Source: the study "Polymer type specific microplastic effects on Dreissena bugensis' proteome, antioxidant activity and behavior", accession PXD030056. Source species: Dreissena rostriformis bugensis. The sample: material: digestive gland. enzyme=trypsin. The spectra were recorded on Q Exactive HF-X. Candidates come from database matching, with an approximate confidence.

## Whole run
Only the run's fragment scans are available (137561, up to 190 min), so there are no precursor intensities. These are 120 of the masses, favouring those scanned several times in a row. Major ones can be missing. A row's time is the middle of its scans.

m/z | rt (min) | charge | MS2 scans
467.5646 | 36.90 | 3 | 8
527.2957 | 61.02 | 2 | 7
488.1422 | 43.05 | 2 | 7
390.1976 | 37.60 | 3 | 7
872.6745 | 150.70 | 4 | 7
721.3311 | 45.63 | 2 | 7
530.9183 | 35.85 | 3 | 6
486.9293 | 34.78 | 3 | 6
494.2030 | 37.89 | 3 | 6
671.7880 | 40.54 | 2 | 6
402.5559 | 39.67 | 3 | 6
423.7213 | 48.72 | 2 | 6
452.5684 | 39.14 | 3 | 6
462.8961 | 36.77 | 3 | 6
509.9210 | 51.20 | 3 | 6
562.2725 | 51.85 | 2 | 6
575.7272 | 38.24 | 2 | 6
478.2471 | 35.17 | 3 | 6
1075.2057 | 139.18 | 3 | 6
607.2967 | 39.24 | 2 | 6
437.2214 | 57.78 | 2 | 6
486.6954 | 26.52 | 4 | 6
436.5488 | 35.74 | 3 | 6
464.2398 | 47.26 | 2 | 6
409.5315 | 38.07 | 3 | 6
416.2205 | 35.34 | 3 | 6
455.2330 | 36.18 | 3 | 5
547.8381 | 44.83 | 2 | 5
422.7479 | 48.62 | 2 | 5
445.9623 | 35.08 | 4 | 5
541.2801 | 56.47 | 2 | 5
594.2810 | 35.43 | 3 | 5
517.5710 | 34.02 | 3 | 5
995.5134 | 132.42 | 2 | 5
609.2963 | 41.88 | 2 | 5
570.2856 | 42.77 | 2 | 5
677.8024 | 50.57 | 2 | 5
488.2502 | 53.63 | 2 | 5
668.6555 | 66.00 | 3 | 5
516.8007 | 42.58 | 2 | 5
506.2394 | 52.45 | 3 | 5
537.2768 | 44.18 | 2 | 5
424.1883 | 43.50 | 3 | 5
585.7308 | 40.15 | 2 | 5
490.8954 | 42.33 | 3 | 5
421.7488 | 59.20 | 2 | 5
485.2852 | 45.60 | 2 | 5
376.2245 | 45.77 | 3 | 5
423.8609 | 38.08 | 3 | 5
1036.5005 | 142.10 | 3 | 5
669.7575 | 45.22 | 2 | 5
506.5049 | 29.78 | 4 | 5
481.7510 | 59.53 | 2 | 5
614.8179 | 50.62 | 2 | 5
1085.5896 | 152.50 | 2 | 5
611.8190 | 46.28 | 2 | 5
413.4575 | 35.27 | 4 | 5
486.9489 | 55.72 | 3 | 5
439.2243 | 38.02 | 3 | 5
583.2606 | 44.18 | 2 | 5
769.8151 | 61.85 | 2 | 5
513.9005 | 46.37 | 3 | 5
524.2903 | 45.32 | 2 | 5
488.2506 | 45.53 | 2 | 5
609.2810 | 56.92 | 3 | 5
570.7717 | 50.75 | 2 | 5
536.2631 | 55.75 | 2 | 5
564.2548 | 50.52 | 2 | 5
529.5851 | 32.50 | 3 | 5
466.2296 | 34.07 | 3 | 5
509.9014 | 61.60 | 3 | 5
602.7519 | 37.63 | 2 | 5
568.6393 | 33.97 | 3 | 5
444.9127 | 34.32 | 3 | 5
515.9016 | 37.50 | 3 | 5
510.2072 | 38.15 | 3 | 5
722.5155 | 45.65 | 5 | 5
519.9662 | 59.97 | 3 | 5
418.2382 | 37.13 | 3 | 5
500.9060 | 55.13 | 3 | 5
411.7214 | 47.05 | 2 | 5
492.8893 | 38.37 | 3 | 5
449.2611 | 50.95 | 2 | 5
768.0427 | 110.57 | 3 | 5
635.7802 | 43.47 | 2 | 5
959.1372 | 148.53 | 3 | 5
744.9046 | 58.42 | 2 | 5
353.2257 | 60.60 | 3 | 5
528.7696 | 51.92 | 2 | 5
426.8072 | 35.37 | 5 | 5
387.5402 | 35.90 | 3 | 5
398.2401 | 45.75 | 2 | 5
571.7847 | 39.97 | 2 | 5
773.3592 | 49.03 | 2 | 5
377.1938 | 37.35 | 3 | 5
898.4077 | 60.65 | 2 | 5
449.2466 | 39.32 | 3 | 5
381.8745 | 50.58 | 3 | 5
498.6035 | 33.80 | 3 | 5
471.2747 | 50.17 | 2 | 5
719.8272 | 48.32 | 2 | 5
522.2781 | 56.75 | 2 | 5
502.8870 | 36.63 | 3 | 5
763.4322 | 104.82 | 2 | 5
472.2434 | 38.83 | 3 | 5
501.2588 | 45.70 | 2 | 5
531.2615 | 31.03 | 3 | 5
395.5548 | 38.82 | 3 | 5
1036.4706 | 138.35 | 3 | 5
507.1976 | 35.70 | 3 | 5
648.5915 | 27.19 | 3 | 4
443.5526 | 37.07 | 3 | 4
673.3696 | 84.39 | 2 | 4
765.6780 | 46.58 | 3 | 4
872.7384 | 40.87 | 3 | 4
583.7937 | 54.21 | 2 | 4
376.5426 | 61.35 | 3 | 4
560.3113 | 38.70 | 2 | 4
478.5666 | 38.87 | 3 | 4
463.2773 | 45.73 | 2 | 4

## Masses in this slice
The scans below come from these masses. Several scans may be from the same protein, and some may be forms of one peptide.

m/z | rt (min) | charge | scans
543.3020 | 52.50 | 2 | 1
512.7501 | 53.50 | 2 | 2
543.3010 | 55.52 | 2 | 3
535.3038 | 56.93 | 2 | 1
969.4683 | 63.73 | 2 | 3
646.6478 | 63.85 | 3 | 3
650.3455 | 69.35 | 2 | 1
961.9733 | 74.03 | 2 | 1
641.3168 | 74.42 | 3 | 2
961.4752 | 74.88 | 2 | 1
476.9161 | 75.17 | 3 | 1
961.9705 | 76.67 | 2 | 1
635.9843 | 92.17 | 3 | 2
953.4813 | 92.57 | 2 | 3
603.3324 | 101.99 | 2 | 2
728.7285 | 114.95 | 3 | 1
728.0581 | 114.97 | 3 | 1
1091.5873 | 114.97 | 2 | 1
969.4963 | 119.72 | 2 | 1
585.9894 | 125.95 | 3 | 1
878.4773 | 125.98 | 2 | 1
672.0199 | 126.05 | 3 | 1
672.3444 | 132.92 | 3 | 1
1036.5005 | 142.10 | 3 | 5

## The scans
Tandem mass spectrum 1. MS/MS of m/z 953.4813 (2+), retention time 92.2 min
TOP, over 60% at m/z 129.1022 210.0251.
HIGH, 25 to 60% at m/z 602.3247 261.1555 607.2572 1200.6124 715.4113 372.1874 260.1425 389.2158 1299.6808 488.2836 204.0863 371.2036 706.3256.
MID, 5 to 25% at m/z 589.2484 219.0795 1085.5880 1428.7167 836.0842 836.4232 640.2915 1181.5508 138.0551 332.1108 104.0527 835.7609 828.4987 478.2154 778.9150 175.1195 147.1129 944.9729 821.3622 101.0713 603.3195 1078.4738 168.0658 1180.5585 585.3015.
Peptide candidates: {"MSMKEVDEQLLNVQNK": "45%", "MSMKEVDEQILNVQNK": "45%"}
The sequence fits with Ile and with Leu.
Ions assigned for the first candidate: 147.1129 y1 | 261.1555 y2 | 389.2158 y3 | 488.2836 y4 | 602.3247 y5 | 715.4113 y6 | 828.4987 y7 | 1085.5880 y9 | 1200.6124 y10 | 1299.6808 y11 | 1428.7167 y12 | 778.9150 y13++ | 219.0795 b2 | 478.2154 b4 | 607.2572 b5 | 706.3256 b6 | 821.3622 b7 | 1078.4738 b9 | 129.1022 y1-H2O | 371.2036 y3-H2O | 372.1874 y3-NH3 | 585.3015 y5-NH3 | 332.1108 b3-H2O | 589.2484 b5-H2O | 944.9729 parent-NH3++ | 260.1425 internal-MK | 101.0713 Imm-Q | 104.0527 Imm-M

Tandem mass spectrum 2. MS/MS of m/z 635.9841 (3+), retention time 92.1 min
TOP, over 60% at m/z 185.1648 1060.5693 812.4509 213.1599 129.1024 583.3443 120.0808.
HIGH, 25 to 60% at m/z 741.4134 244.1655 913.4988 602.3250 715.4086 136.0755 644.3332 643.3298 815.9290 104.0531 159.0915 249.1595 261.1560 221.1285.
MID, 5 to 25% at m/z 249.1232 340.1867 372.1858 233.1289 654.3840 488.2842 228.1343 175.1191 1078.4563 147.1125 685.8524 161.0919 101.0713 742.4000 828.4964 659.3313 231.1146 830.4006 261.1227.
Peptide candidates: {"MSMKEVDEQLLNVQNK": "45%", "MSMKEVDEQILNVQNK": "45%"}
The sequence fits with Ile and with Leu.
Ions assigned for the first candidate: 147.1125 y1 | 261.1560 y2 | 488.2842 y4 | 602.3250 y5 | 715.4086 y6 | 828.4964 y7 | 1078.4563 b9 | 129.1024 y1-H2O | 372.1858 y3-NH3 | 101.0713 Imm-Q | 104.0531 Imm-M

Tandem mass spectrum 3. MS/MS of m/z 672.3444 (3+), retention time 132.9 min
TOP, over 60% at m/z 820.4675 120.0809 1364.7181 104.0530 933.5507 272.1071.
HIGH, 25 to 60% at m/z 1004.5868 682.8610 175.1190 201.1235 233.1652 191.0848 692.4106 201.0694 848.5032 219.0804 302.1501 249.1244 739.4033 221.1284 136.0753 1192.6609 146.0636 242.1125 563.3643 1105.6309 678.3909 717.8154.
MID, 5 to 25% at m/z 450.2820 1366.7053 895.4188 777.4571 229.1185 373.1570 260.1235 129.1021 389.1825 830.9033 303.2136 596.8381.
Peptide candidates: {"MSATFIGN[Deamidated]STAIQELFKR": "98%"}
Ions assigned: 175.1190 y1 | 303.2136 y2 | 450.2820 y3 | 563.3643 y4 | 692.4106 y5 | 820.4675 y6 | 933.5507 y7 | 1004.5868 y8 | 1105.6309 y9 | 1192.6609 y10 | 596.8381 y10++ | 1364.7181 y12 | 682.8610 y12++ | 739.4033 y13++ | 219.0804 b2 | 201.0694 b2-H2O | 272.1071 b3-H2O | 373.1570 b4-H2O | 191.0848 a2 | 221.1284 internal-TF-CO | 242.1125 internal-SAT-H2O | 249.1244 internal-TF | 260.1235 internal-SAT | 104.0530 Imm-M | 120.0809 Imm-F

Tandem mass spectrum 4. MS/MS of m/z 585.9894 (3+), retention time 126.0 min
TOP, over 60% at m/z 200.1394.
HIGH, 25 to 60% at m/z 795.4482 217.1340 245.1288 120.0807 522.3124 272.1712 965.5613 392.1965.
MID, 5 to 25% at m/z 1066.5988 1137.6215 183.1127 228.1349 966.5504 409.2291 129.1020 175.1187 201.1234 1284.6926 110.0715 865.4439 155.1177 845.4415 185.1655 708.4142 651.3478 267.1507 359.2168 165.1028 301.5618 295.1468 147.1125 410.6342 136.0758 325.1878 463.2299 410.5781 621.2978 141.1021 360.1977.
Peptide candidates: {"NLPFFATGISSVIHPR": "99%"}
Ions assigned: 175.1187 y1 | 272.1712 y2 | 409.2291 y3 | 522.3124 y4 | 708.4142 y6 | 795.4482 y7 | 965.5613 y9 | 1066.5988 y10 | 1137.6215 y11 | 1284.6926 y12 | 228.1349 b2 | 325.1878 b3 | 392.1965 y3-NH3 | 200.1394 a2 | 183.1127 internal-IS-H2O | 201.1234 internal-IS | 217.1340 internal-PF-CO | 245.1288 internal-PF | 463.2299 internal-PFFA | 621.2978 internal-PFFATG | 110.0715 Imm-H | 120.0807 Imm-F

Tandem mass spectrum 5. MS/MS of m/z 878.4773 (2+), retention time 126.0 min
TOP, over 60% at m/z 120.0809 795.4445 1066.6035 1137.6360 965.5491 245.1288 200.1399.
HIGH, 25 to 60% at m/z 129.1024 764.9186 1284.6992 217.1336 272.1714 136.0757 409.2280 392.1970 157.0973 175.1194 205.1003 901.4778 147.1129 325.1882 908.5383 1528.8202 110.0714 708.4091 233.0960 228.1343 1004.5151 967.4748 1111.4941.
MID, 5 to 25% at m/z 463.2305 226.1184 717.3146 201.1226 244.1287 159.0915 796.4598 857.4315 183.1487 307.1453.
Same neutral mass as scan 4, at another charge and at about the same time. The peaks in common include scan 4's y2, y3, y6, y7, y9, y10, y11 and y12.
Peptide candidates: {"NLPFFATGISSVIHPR": "99%"}
Ions assigned: 175.1194 y1 | 272.1714 y2 | 409.2280 y3 | 708.4091 y6 | 795.4445 y7 | 908.5383 y8 | 965.5491 y9 | 1066.6035 y10 | 1137.6360 y11 | 1284.6992 y12 | 1528.8202 y14 | 764.9186 y14++ | 228.1343 b2 | 325.1882 b3 | 392.1970 y3-NH3 | 200.1399 a2 | 201.1226 internal-IS | 217.1336 internal-PF-CO | 245.1288 internal-PF | 463.2305 internal-PFFA | 110.0714 Imm-H | 120.0809 Imm-F

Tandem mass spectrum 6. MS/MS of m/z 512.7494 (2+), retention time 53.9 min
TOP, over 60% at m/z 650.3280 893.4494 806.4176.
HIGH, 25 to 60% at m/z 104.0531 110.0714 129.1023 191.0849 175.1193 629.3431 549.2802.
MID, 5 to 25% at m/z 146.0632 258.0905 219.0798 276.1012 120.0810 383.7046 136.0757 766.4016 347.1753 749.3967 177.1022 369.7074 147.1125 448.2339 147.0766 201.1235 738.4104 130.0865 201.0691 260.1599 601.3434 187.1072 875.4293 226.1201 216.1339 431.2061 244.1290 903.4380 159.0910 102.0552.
Peptide candidates: {"MSGVTTC[Carbamidomethyl]LR": "99%"}
Ions assigned: 175.1193 y1 | 448.2339 y3 | 549.2802 y4 | 650.3280 y5 | 749.3967 y6 | 806.4176 y7 | 893.4494 y8 | 219.0798 b2 | 276.1012 b3 | 431.2061 y3-NH3 | 201.0691 b2-H2O | 258.0905 b3-H2O | 191.0849 a2 | 201.1235 internal-VT | 226.1201 internal-SGV-H2O | 244.1290 internal-SGV | 104.0531 Imm-M

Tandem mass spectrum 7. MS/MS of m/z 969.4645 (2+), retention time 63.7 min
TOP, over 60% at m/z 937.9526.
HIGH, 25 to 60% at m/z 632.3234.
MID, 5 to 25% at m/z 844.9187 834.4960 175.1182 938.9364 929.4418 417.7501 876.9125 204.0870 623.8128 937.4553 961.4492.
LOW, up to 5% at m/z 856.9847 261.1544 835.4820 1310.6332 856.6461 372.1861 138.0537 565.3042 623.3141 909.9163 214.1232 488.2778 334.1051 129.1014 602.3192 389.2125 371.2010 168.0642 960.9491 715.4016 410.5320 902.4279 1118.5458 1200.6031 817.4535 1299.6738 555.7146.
Peptide candidates: {"M[Oxidation]SM[Oxidation]KEVDEQLLNVQNK": "45%", "M[Oxidation]SM[Oxidation]KEVDEQILNVQNK": "45%"}
The sequence fits with Ile and with Leu.
Ions assigned for the first candidate: 261.1544 y2 | 389.2125 y3 | 488.2778 y4 | 602.3192 y5 | 715.4016 y6 | 1200.6031 y10 | 1299.6738 y11 | 555.7146 b9++ | 129.1014 y1-H2O | 371.2010 y3-H2O | 372.1861 y3-NH3 | 937.4553 parent-CH4SO++ | 960.9491 parent-NH3++ | 961.4492 parent-NH3++ isotope

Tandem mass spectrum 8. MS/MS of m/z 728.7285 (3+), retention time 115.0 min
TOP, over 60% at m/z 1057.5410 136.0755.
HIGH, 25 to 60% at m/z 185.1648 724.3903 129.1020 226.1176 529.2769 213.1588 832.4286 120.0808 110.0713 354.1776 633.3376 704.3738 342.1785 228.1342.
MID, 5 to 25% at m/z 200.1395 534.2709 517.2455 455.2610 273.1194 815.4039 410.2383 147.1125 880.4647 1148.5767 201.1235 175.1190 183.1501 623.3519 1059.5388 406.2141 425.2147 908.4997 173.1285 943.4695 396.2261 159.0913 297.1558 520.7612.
Peptide candidates: {"AGVNISVVTGNLPQQAVQQMK picked at isotope +2": "98%"}
Ions assigned: 147.1125 y1 | 406.2141 y3 | 534.2709 y4 | 633.3376 y5 | 704.3738 y6 | 832.4286 y7 | 1057.5410 y9 | 529.2769 y9++ | 228.1342 b3 | 342.1785 b4 | 455.2610 b5 | 129.1020 y1-H2O | 517.2455 y4-NH3 | 815.4039 y7-NH3 | 943.4695 y8-NH3 | 520.7612 y9-NH3++ | 623.3519 b7-H2O | 200.1395 a3 | 173.1285 internal-IS-CO | 201.1235 internal-IS | 226.1176 internal-PQ | 273.1194 internal-TGN | 354.1776 internal-PQQ | 425.2147 internal-PQQA

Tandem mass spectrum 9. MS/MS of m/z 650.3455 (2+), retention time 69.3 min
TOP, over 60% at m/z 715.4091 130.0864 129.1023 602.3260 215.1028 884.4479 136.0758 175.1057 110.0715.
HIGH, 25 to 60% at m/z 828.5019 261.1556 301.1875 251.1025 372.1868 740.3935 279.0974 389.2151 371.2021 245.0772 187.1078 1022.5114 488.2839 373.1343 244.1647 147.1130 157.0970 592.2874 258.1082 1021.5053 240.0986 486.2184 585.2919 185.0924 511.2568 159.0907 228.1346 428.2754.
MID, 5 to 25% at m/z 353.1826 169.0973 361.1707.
Peptide candidates: {"VDEQLLNVQNK": "50%", "VDEQILNVQNK": "50%"}
The sequence fits with Ile and with Leu.
Ions assigned for the first candidate: 147.1130 y1 | 261.1556 y2 | 389.2151 y3 | 488.2839 y4 | 602.3260 y5 | 715.4091 y6 | 828.5019 y7 | 215.1028 b2 | 585.2919 b5 | 129.1023 y1-H2O | 130.0864 y1-NH3 | 371.2021 y3-H2O | 372.1868 y3-NH3 | 1022.5114 b9-NH3 | 187.1078 a2 | 228.1346 internal-LN | 240.0986 internal-EQ-H2O | 245.0772 internal-DE | 258.1082 internal-EQ | 373.1343 internal-DEQ | 486.2184 internal-DEQL

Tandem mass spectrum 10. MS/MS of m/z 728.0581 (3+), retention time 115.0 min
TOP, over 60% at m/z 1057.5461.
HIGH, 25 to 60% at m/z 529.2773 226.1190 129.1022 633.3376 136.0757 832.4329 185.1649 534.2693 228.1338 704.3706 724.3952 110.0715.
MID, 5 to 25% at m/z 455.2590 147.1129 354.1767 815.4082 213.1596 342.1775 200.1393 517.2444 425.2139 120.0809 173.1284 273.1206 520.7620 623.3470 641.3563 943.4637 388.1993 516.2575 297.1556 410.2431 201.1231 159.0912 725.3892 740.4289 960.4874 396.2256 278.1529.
Peptide candidates: {"AGVNISVVTGNLPQQAVQQMK": "99%"}
Ions assigned: 147.1129 y1 | 278.1529 y2 | 534.2693 y4 | 633.3376 y5 | 704.3706 y6 | 832.4329 y7 | 960.4874 y8 | 1057.5461 y9 | 529.2773 y9++ | 228.1338 b3 | 342.1775 b4 | 455.2590 b5 | 641.3563 b7 | 740.4289 b8 | 129.1022 y1-H2O | 388.1993 y3-H2O | 516.2575 y4-H2O | 517.2444 y4-NH3 | 815.4082 y7-NH3 | 943.4637 y8-NH3 | 520.7620 y9-NH3++ | 623.3470 b7-H2O | 200.1393 a3 | 173.1284 internal-IS-CO | 201.1231 internal-IS | 226.1190 internal-PQ | 273.1206 internal-TGN | 354.1767 internal-PQQ | 425.2139 internal-PQQA

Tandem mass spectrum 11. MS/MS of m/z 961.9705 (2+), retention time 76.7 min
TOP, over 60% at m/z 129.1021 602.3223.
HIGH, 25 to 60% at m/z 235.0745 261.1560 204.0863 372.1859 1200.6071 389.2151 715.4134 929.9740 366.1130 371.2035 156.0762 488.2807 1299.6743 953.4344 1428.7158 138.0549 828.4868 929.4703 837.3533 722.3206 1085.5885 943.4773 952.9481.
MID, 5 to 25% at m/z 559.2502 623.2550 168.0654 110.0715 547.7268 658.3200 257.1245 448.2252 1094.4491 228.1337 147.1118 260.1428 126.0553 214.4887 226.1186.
Peptide candidates: {"M[Oxidation]SMKEVDEQLLNVQNK picked at isotope +1": "50%", "M[Oxidation]SMKEVDEQILNVQNK picked at isotope +1": "50%"}
The sequence fits with Ile and with Leu.
Ions assigned for the first candidate: 147.1118 y1 | 261.1560 y2 | 389.2151 y3 | 488.2807 y4 | 602.3223 y5 | 715.4134 y6 | 828.4868 y7 | 1085.5885 y9 | 1200.6071 y10 | 1299.6743 y11 | 1428.7158 y12 | 235.0745 b2 | 366.1130 b3 | 623.2550 b5 | 722.3206 b6 | 837.3533 b7 | 1094.4491 b9 | 547.7268 b9++ | 129.1021 y1-H2O | 371.2035 y3-H2O | 372.1859 y3-NH3 | 559.2502 b5-CH4SO | 658.3200 b6-CH4SO | 929.4703 parent-CH4SO++ | 952.9481 parent-NH3++ | 228.1337 internal-LN | 260.1428 internal-MK | 929.9740 parent-CH4SO++ isotope

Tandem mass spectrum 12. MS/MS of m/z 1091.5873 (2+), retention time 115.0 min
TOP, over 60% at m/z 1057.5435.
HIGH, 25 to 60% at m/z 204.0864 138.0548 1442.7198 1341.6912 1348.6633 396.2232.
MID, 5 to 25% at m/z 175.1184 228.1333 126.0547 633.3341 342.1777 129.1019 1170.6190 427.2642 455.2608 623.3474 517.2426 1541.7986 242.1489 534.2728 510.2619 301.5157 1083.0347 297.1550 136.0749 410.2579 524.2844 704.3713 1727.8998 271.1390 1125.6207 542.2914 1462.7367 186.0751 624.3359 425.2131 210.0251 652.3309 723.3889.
Same neutral mass as scan 10, in a different charge state and at about the same time. The peaks in common include scan 10's b3, b4, b5, y4, y5, y6 and y9.
Peptide candidates: {"AGVNISVVTGNLPQQAVQQMK": "99%"}
Ions assigned: 534.2728 y4 | 633.3341 y5 | 704.3713 y6 | 1057.5435 y9 | 1170.6190 y10 | 1341.6912 y12 | 1442.7198 y13 | 1541.7986 y14 | 1727.8998 y16 | 228.1333 b3 | 342.1777 b4 | 455.2608 b5 | 542.2914 b6 | 1125.6207 b12 | 129.1019 y1-H2O | 517.2426 y4-NH3 | 524.2844 b6-H2O | 623.3474 b7-H2O | 624.3359 b7-NH3 | 427.2642 a5 | 271.1390 internal-GVN | 425.2131 internal-PQQA

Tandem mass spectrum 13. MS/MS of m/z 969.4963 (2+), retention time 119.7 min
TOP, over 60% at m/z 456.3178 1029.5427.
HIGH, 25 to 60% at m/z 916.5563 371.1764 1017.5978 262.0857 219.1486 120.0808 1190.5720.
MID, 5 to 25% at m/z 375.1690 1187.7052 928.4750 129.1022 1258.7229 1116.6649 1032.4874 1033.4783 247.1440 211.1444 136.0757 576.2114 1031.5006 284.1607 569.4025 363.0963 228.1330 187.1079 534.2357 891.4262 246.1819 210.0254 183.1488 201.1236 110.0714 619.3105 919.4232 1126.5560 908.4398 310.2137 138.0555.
Peptide candidates: {"FVSDC[Carbamidomethyl]AAAVTPSYLPLVK": "90%"}
Ions assigned: 246.1819 y2 | 456.3178 y4 | 569.4025 y5 | 916.5563 y8 | 1017.5978 y9 | 1116.6649 y10 | 1187.7052 y11 | 247.1440 b2 | 129.1022 y1-H2O | 219.1486 a2 | 183.1488 internal-LP-CO | 187.1079 internal-VS | 201.1236 internal-VT | 211.1444 internal-LP | 310.2137 internal-PLV | 363.0963 internal-SDC[Carbamidomethyl] | 120.0808 Imm-F | 136.0757 Imm-Y

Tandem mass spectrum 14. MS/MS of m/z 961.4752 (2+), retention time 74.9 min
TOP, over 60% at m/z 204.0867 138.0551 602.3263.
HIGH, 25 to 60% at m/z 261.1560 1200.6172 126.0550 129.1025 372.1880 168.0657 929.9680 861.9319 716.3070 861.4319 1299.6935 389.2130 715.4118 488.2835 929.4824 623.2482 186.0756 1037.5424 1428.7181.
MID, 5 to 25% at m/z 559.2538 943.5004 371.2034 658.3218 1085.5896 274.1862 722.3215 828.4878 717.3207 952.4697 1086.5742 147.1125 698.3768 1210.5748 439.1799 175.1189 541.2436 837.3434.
Peptide candidates: {"M[Oxidation]SMKEVDEQLLNVQNK": "45%", "MSM[Oxidation]KEVDEQLLNVQNK": "25%", "MSM[Oxidation]KEVDEQILNVQNK": "25%"}
Ions assigned for the first candidate: 147.1125 y1 | 261.1560 y2 | 389.2130 y3 | 488.2835 y4 | 602.3263 y5 | 715.4118 y6 | 828.4878 y7 | 1085.5896 y9 | 1200.6172 y10 | 1299.6935 y11 | 1428.7181 y12 | 623.2482 b5 | 722.3215 b6 | 837.3434 b7 | 129.1025 y1-H2O | 371.2034 y3-H2O | 372.1880 y3-NH3 | 698.3768 y6-NH3 | 559.2538 b5-CH4SO | 658.3218 b6-CH4SO | 952.4697 parent-H2O++

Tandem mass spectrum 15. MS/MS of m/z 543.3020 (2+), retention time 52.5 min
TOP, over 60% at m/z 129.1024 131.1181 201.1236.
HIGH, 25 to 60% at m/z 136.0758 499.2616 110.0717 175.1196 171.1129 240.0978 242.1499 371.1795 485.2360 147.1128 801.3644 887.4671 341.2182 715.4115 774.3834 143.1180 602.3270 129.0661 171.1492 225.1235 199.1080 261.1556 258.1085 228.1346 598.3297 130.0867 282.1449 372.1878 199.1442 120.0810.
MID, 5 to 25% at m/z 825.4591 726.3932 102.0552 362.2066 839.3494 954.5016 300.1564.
Peptide candidates: {"EQLLNVQNK": "50%", "EQILNVQNK": "50%"}
The sequence fits with Ile and with Leu.
Ions assigned for the first candidate: 147.1128 y1 | 261.1556 y2 | 602.3270 y5 | 715.4115 y6 | 258.1085 b2 | 598.3297 b5 | 825.4591 b7 | 129.1024 y1-H2O | 130.0867 y1-NH3 | 372.1878 y3-NH3 | 240.0978 b2-H2O | 102.0552 a1 | 341.2182 internal-LLN

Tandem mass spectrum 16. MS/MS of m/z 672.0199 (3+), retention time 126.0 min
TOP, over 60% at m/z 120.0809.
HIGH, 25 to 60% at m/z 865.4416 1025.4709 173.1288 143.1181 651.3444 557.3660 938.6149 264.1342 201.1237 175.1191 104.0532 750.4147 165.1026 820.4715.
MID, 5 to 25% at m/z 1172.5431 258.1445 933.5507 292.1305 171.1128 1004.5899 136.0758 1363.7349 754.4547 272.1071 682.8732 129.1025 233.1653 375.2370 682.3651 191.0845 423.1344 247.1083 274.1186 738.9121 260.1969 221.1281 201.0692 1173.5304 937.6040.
Relative to scan 3, this peptide measures about 0.97 Da lighter. Shared peaks include scan 3's y1, y6, y7 and y8. Shifted by that mass, divided by the ion's charge: that scan's y12 to 1363.7349, y12++ to 682.3651, y13++ to 738.9121.
Peptide candidates: {"MSATFIGNSTAIQELFKR": "90%"}
Ions assigned: 175.1191 y1 | 820.4715 y6 | 933.5507 y7 | 1004.5899 y8 | 1363.7349 y12 | 682.3651 y12++ | 738.9121 y13++ | 201.0692 b2-H2O | 272.1071 b3-H2O | 191.0845 a2 | 104.0532 Imm-M | 120.0809 Imm-F
Likely co-fragmented peptide: GIFC[Carbamidomethyl]DVFETVR, 2+, precursor 671.83. Ions: 171.1128 b2 | 375.2370 y3 | 651.3444 y5 | 750.4147 y6 | 865.4416 y7 | 1025.4709 y8 | 1172.5431 y9

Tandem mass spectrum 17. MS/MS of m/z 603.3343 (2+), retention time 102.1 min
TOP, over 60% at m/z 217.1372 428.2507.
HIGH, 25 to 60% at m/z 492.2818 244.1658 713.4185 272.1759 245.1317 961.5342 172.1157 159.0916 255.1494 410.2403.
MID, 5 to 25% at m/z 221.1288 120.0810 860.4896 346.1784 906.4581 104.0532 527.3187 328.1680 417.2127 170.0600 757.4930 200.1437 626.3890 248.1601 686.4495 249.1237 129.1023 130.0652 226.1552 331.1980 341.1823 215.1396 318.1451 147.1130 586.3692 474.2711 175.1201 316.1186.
Peptide candidates: {"MLTFSVVPSPK": "99%"}
Ions assigned: 147.1130 y1 | 244.1658 y2 | 331.1980 y3 | 428.2507 y4 | 527.3187 y5 | 626.3890 y6 | 713.4185 y7 | 860.4896 y8 | 961.5342 y9 | 245.1317 b2 | 346.1784 b3 | 129.1023 y1-H2O | 226.1552 y2-H2O | 410.2403 y4-H2O | 328.1680 b3-H2O | 217.1372 a2 | 215.1396 internal-LT | 221.1288 internal-TF-CO | 249.1237 internal-TF | 104.0532 Imm-M | 120.0810 Imm-F

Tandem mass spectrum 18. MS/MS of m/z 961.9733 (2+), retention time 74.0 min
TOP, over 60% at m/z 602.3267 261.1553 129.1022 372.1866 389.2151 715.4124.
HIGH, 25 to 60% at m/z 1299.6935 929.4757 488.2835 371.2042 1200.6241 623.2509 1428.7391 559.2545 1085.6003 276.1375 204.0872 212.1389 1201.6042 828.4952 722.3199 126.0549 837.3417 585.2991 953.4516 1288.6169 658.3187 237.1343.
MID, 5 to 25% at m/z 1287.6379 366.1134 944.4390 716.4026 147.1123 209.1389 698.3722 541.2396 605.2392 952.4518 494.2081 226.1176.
Peptide candidates: {"M[Oxidation]SMKEVDEQLLNVQNK picked at isotope +1": "35%", "MSM[Oxidation]KEVDEQLLNVQNK picked at isotope +1": "30%", "MSM[Oxidation]KEVDEQILNVQNK picked at isotope +1": "30%"}
Ions assigned for the first candidate: 147.1123 y1 | 261.1553 y2 | 389.2151 y3 | 488.2835 y4 | 602.3267 y5 | 715.4124 y6 | 828.4952 y7 | 1085.6003 y9 | 1200.6241 y10 | 1299.6935 y11 | 1428.7391 y12 | 366.1134 b3 | 494.2081 b4 | 623.2509 b5 | 722.3199 b6 | 837.3417 b7 | 129.1022 y1-H2O | 371.2042 y3-H2O | 372.1866 y3-NH3 | 585.2991 y5-NH3 | 698.3722 y6-NH3 | 559.2545 b5-CH4SO | 605.2392 b5-H2O | 929.4757 parent-CH4SO++ | 952.4518 parent-H2O++

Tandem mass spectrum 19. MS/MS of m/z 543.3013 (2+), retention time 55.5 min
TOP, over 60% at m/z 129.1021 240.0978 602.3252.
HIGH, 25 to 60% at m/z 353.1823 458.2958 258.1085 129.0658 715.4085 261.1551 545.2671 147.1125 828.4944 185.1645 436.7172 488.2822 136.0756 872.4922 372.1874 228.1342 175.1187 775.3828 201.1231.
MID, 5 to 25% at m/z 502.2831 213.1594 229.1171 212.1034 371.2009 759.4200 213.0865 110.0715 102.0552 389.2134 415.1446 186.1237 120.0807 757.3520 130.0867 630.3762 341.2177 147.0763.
Peptide candidates: {"EQLLNVQNK": "50%", "EQILNVQNK": "50%"}
The sequence fits with Ile and with Leu.
Ions assigned for the first candidate: 147.1125 y1 | 261.1551 y2 | 389.2134 y3 | 488.2822 y4 | 602.3252 y5 | 715.4085 y6 | 828.4944 y7 | 258.1085 b2 | 129.1021 y1-H2O | 130.0867 y1-NH3 | 371.2009 y3-H2O | 372.1874 y3-NH3 | 240.0978 b2-H2O | 353.1823 b3-H2O | 102.0552 a1 | 341.2177 internal-LLN

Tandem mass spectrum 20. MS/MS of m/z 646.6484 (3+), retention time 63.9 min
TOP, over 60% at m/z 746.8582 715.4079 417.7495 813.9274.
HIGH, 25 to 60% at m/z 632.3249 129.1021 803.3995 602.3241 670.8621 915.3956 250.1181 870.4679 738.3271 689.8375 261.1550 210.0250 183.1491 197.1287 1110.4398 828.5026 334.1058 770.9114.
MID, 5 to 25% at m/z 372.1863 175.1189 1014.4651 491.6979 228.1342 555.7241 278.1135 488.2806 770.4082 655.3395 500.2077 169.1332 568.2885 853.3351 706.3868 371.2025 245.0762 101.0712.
Peptide candidates: {"M[Oxidation]SM[Oxidation]KEVDEQLLNVQNK": "50%", "M[Oxidation]SM[Oxidation]KEVDEQILNVQNK": "50%"}
The sequence fits with Ile and with Leu.
Ions assigned for the first candidate: 261.1550 y2 | 488.2806 y4 | 602.3241 y5 | 715.4079 y6 | 853.3351 b7 | 491.6979 b8++ | 1110.4398 b9 | 555.7241 b9++ | 129.1021 y1-H2O | 371.2025 y3-H2O | 372.1863 y3-NH3 | 770.4082 y13-NH3++ | 101.0712 Imm-Q | 770.9114 y13-NH3++ isotope

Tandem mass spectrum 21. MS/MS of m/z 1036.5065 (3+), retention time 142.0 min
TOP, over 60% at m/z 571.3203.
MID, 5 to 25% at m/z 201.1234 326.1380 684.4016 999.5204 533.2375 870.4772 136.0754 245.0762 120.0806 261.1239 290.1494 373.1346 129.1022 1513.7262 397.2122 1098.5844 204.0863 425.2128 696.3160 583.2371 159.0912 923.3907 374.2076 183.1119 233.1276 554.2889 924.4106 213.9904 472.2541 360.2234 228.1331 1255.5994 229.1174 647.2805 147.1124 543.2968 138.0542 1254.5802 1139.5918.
Peptide candidates: {"EVDEQLLNVQNKN[Deamidated]SSYFVEWIPNNVK": "20%", "EVDEQLLNVQN[Deamidated]KNSSYFVEWIPNNVK": "20%", "EVDEQLLN[Deamidated]VQNKNSSYFVEWIPNNVK": "20%", "EVDEQILN[Deamidated]VQNKNSSYFVEWIPNNVK": "20%"}
Ions assigned for the first candidate: 147.1124 y1 | 360.2234 y3 | 571.3203 y5 | 684.4016 y6 | 870.4772 y7 | 999.5204 y8 | 1098.5844 y9 | 229.1174 b2 | 129.1022 y1-H2O | 554.2889 y5-NH3 | 326.1380 b3-H2O | 583.2371 b5-H2O | 696.3160 b6-H2O | 201.1234 a2 | 228.1331 internal-LN | 245.0762 internal-DE | 373.1346 internal-DEQ | 425.2128 internal-PNNV | 120.0806 Imm-F | 136.0754 Imm-Y | 159.0912 Imm-W

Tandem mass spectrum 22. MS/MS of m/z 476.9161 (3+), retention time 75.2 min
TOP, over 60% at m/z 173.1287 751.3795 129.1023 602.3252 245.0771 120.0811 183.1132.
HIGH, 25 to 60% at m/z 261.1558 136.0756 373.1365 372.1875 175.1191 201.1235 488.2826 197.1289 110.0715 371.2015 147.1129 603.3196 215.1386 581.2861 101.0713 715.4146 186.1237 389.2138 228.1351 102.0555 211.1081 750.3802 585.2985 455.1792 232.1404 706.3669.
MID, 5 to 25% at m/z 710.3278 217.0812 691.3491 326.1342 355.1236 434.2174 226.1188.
Peptide candidates: {"EVDEQLLNVQNK": "50%", "EVDEQILNVQNK": "50%"}
The sequence fits with Ile and with Leu.
Ions assigned for the first candidate: 147.1129 y1 | 261.1558 y2 | 389.2138 y3 | 488.2826 y4 | 602.3252 y5 | 715.4146 y6 | 129.1023 y1-H2O | 371.2015 y3-H2O | 372.1875 y3-NH3 | 585.2985 y5-NH3 | 211.1081 b2-H2O | 326.1342 b3-H2O | 455.1792 b4-H2O | 102.0555 a1 | 201.1235 a2 | 355.1236 internal-DEQ-H2O | 373.1365 internal-DEQ | 101.0713 Imm-Q

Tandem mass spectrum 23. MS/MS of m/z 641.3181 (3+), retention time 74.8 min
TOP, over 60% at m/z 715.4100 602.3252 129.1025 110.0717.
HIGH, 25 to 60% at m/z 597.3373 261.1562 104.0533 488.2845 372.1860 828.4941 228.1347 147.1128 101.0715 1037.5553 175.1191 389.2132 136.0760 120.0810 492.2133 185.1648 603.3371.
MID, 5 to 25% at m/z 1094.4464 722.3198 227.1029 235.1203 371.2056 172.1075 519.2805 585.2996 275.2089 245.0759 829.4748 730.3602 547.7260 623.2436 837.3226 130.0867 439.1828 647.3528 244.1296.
Peptide candidates: {"M[Oxidation]SMKEVDEQLLNVQNK": "35%", "MSM[Oxidation]KEVDEQLLNVQNK": "30%", "MSM[Oxidation]KEVDEQILNVQNK": "30%"}
Ions assigned for the first candidate: 147.1128 y1 | 261.1562 y2 | 389.2132 y3 | 488.2845 y4 | 602.3252 y5 | 715.4100 y6 | 828.4941 y7 | 722.3198 b6 | 1094.4464 b9 | 547.7260 b9++ | 129.1025 y1-H2O | 130.0867 y1-NH3 | 244.1296 y2-NH3 | 371.2056 y3-H2O | 372.1860 y3-NH3 | 585.2996 y5-NH3 | 228.1347 internal-LN | 245.0759 internal-DE | 101.0715 Imm-Q | 104.0533 Imm-M

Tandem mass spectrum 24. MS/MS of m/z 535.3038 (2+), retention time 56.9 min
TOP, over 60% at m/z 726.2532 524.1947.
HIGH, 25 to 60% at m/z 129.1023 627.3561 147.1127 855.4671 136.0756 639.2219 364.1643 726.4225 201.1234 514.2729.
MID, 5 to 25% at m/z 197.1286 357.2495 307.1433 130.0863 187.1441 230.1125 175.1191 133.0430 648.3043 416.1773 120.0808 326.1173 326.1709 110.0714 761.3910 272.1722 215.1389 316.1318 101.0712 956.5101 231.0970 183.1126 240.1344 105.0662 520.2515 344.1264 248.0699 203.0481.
Peptide candidates: {"LTEVLQNPR": "99%"}
Ions assigned: 175.1191 y1 | 272.1722 y2 | 514.2729 y4 | 627.3561 y5 | 726.4225 y6 | 855.4671 y7 | 956.5101 y8 | 215.1389 b2 | 197.1286 b2-H2O | 326.1709 b3-H2O | 187.1441 a2 | 101.0712 Imm-Q

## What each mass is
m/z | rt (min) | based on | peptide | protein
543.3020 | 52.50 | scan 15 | EQLLNVQNK (I or L uncertain) | Tubulin beta chain (A0A9D4K891)
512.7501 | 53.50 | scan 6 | MSGVTTC[Carbamidomethyl]LR | Tubulin beta chain (A0A9D4K891)
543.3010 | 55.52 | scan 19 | EQLLNVQNK (I or L uncertain) | Tubulin beta chain (A0A9D4K891)
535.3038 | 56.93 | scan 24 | LTEVLQNPR | coproporphyrinogen oxidase (A0A9D4CPU4)
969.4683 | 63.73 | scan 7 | M[Oxidation]SM[Oxidation]KEVDEQLLNVQNK (I or L uncertain) | Tubulin beta chain (A0A9D4K891)
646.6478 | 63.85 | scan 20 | M[Oxidation]SM[Oxidation]KEVDEQLLNVQNK (I or L uncertain) | Tubulin beta chain (A0A9D4K891)
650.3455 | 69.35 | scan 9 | VDEQLLNVQNK (I or L uncertain) | Tubulin beta chain (A0A9D4K891)
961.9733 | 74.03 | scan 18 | M[Oxidation]SMKEVDEQLLNVQNK picked at isotope +1 (site uncertain) | Tubulin beta chain (A0A9D4K891)
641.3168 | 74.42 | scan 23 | M[Oxidation]SMKEVDEQLLNVQNK (site uncertain) | Tubulin beta chain (A0A9D4K891)
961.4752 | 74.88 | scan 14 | M[Oxidation]SMKEVDEQLLNVQNK (site uncertain) | Tubulin beta chain (A0A9D4K891)
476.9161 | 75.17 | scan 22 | EVDEQLLNVQNK (I or L uncertain) | Tubulin beta chain (A0A9D4K891)
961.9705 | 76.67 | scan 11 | M[Oxidation]SMKEVDEQLLNVQNK picked at isotope +1 (I or L uncertain) | Tubulin beta chain (A0A9D4K891)
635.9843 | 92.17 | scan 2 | MSMKEVDEQLLNVQNK (I or L uncertain) | Tubulin beta chain (A0A9D4K891)
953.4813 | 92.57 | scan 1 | MSMKEVDEQLLNVQNK (I or L uncertain) | Tubulin beta chain (A0A9D4K891)
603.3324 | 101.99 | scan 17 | MLTFSVVPSPK | Tubulin beta chain (A0A9D4K891)
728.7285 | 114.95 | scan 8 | AGVNISVVTGNLPQQAVQQMK picked at isotope +2 | coproporphyrinogen oxidase (A0A9D4CPU4)
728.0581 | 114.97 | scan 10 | AGVNISVVTGNLPQQAVQQMK | coproporphyrinogen oxidase (A0A9D4CPU4)
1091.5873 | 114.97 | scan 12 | AGVNISVVTGNLPQQAVQQMK | coproporphyrinogen oxidase (A0A9D4CPU4)
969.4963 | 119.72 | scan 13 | FVSDC[Carbamidomethyl]AAAVTPSYLPLVK | coproporphyrinogen oxidase (A0A9D4CPU4)
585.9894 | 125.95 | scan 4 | NLPFFATGISSVIHPR | coproporphyrinogen oxidase (A0A9D4CPU4)
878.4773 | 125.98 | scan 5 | NLPFFATGISSVIHPR | coproporphyrinogen oxidase (A0A9D4CPU4)
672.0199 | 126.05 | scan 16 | MSATFIGNSTAIQELFKR | Tubulin beta chain (A0A9D4K891)
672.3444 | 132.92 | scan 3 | MSATFIGN[Deamidated]STAIQELFKR | Tubulin beta chain (A0A9D4K891)
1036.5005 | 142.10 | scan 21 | EVDEQLLNVQNKN[Deamidated]SSYFVEWIPNNVK (only a guess) | Tubulin beta chain (A0A9D4K891), if the peptide is right

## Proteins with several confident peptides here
- Scans 1, 2, 3, 6, 7, 9, 11, 14, 15, 16, 17, 18, 19, 20, 22 and 23: 7 peptides of Tubulin beta chain (DPMN_108110, A0A9D4K891, Dreissena polymorpha). These scans cover residues 164-174, 233-241, 321-336 and 363-380 of its 446 residues. Scan 21 may belong here too.
- Scans 4, 5, 8, 10, 12, 13 and 24: 4 peptides of coproporphyrinogen oxidase (DPMN_054179, A0A9D4CPU4, Dreissena polymorpha). These scans cover residues 143-163, 173-188, 291-308 and 380-388 of its 391 residues.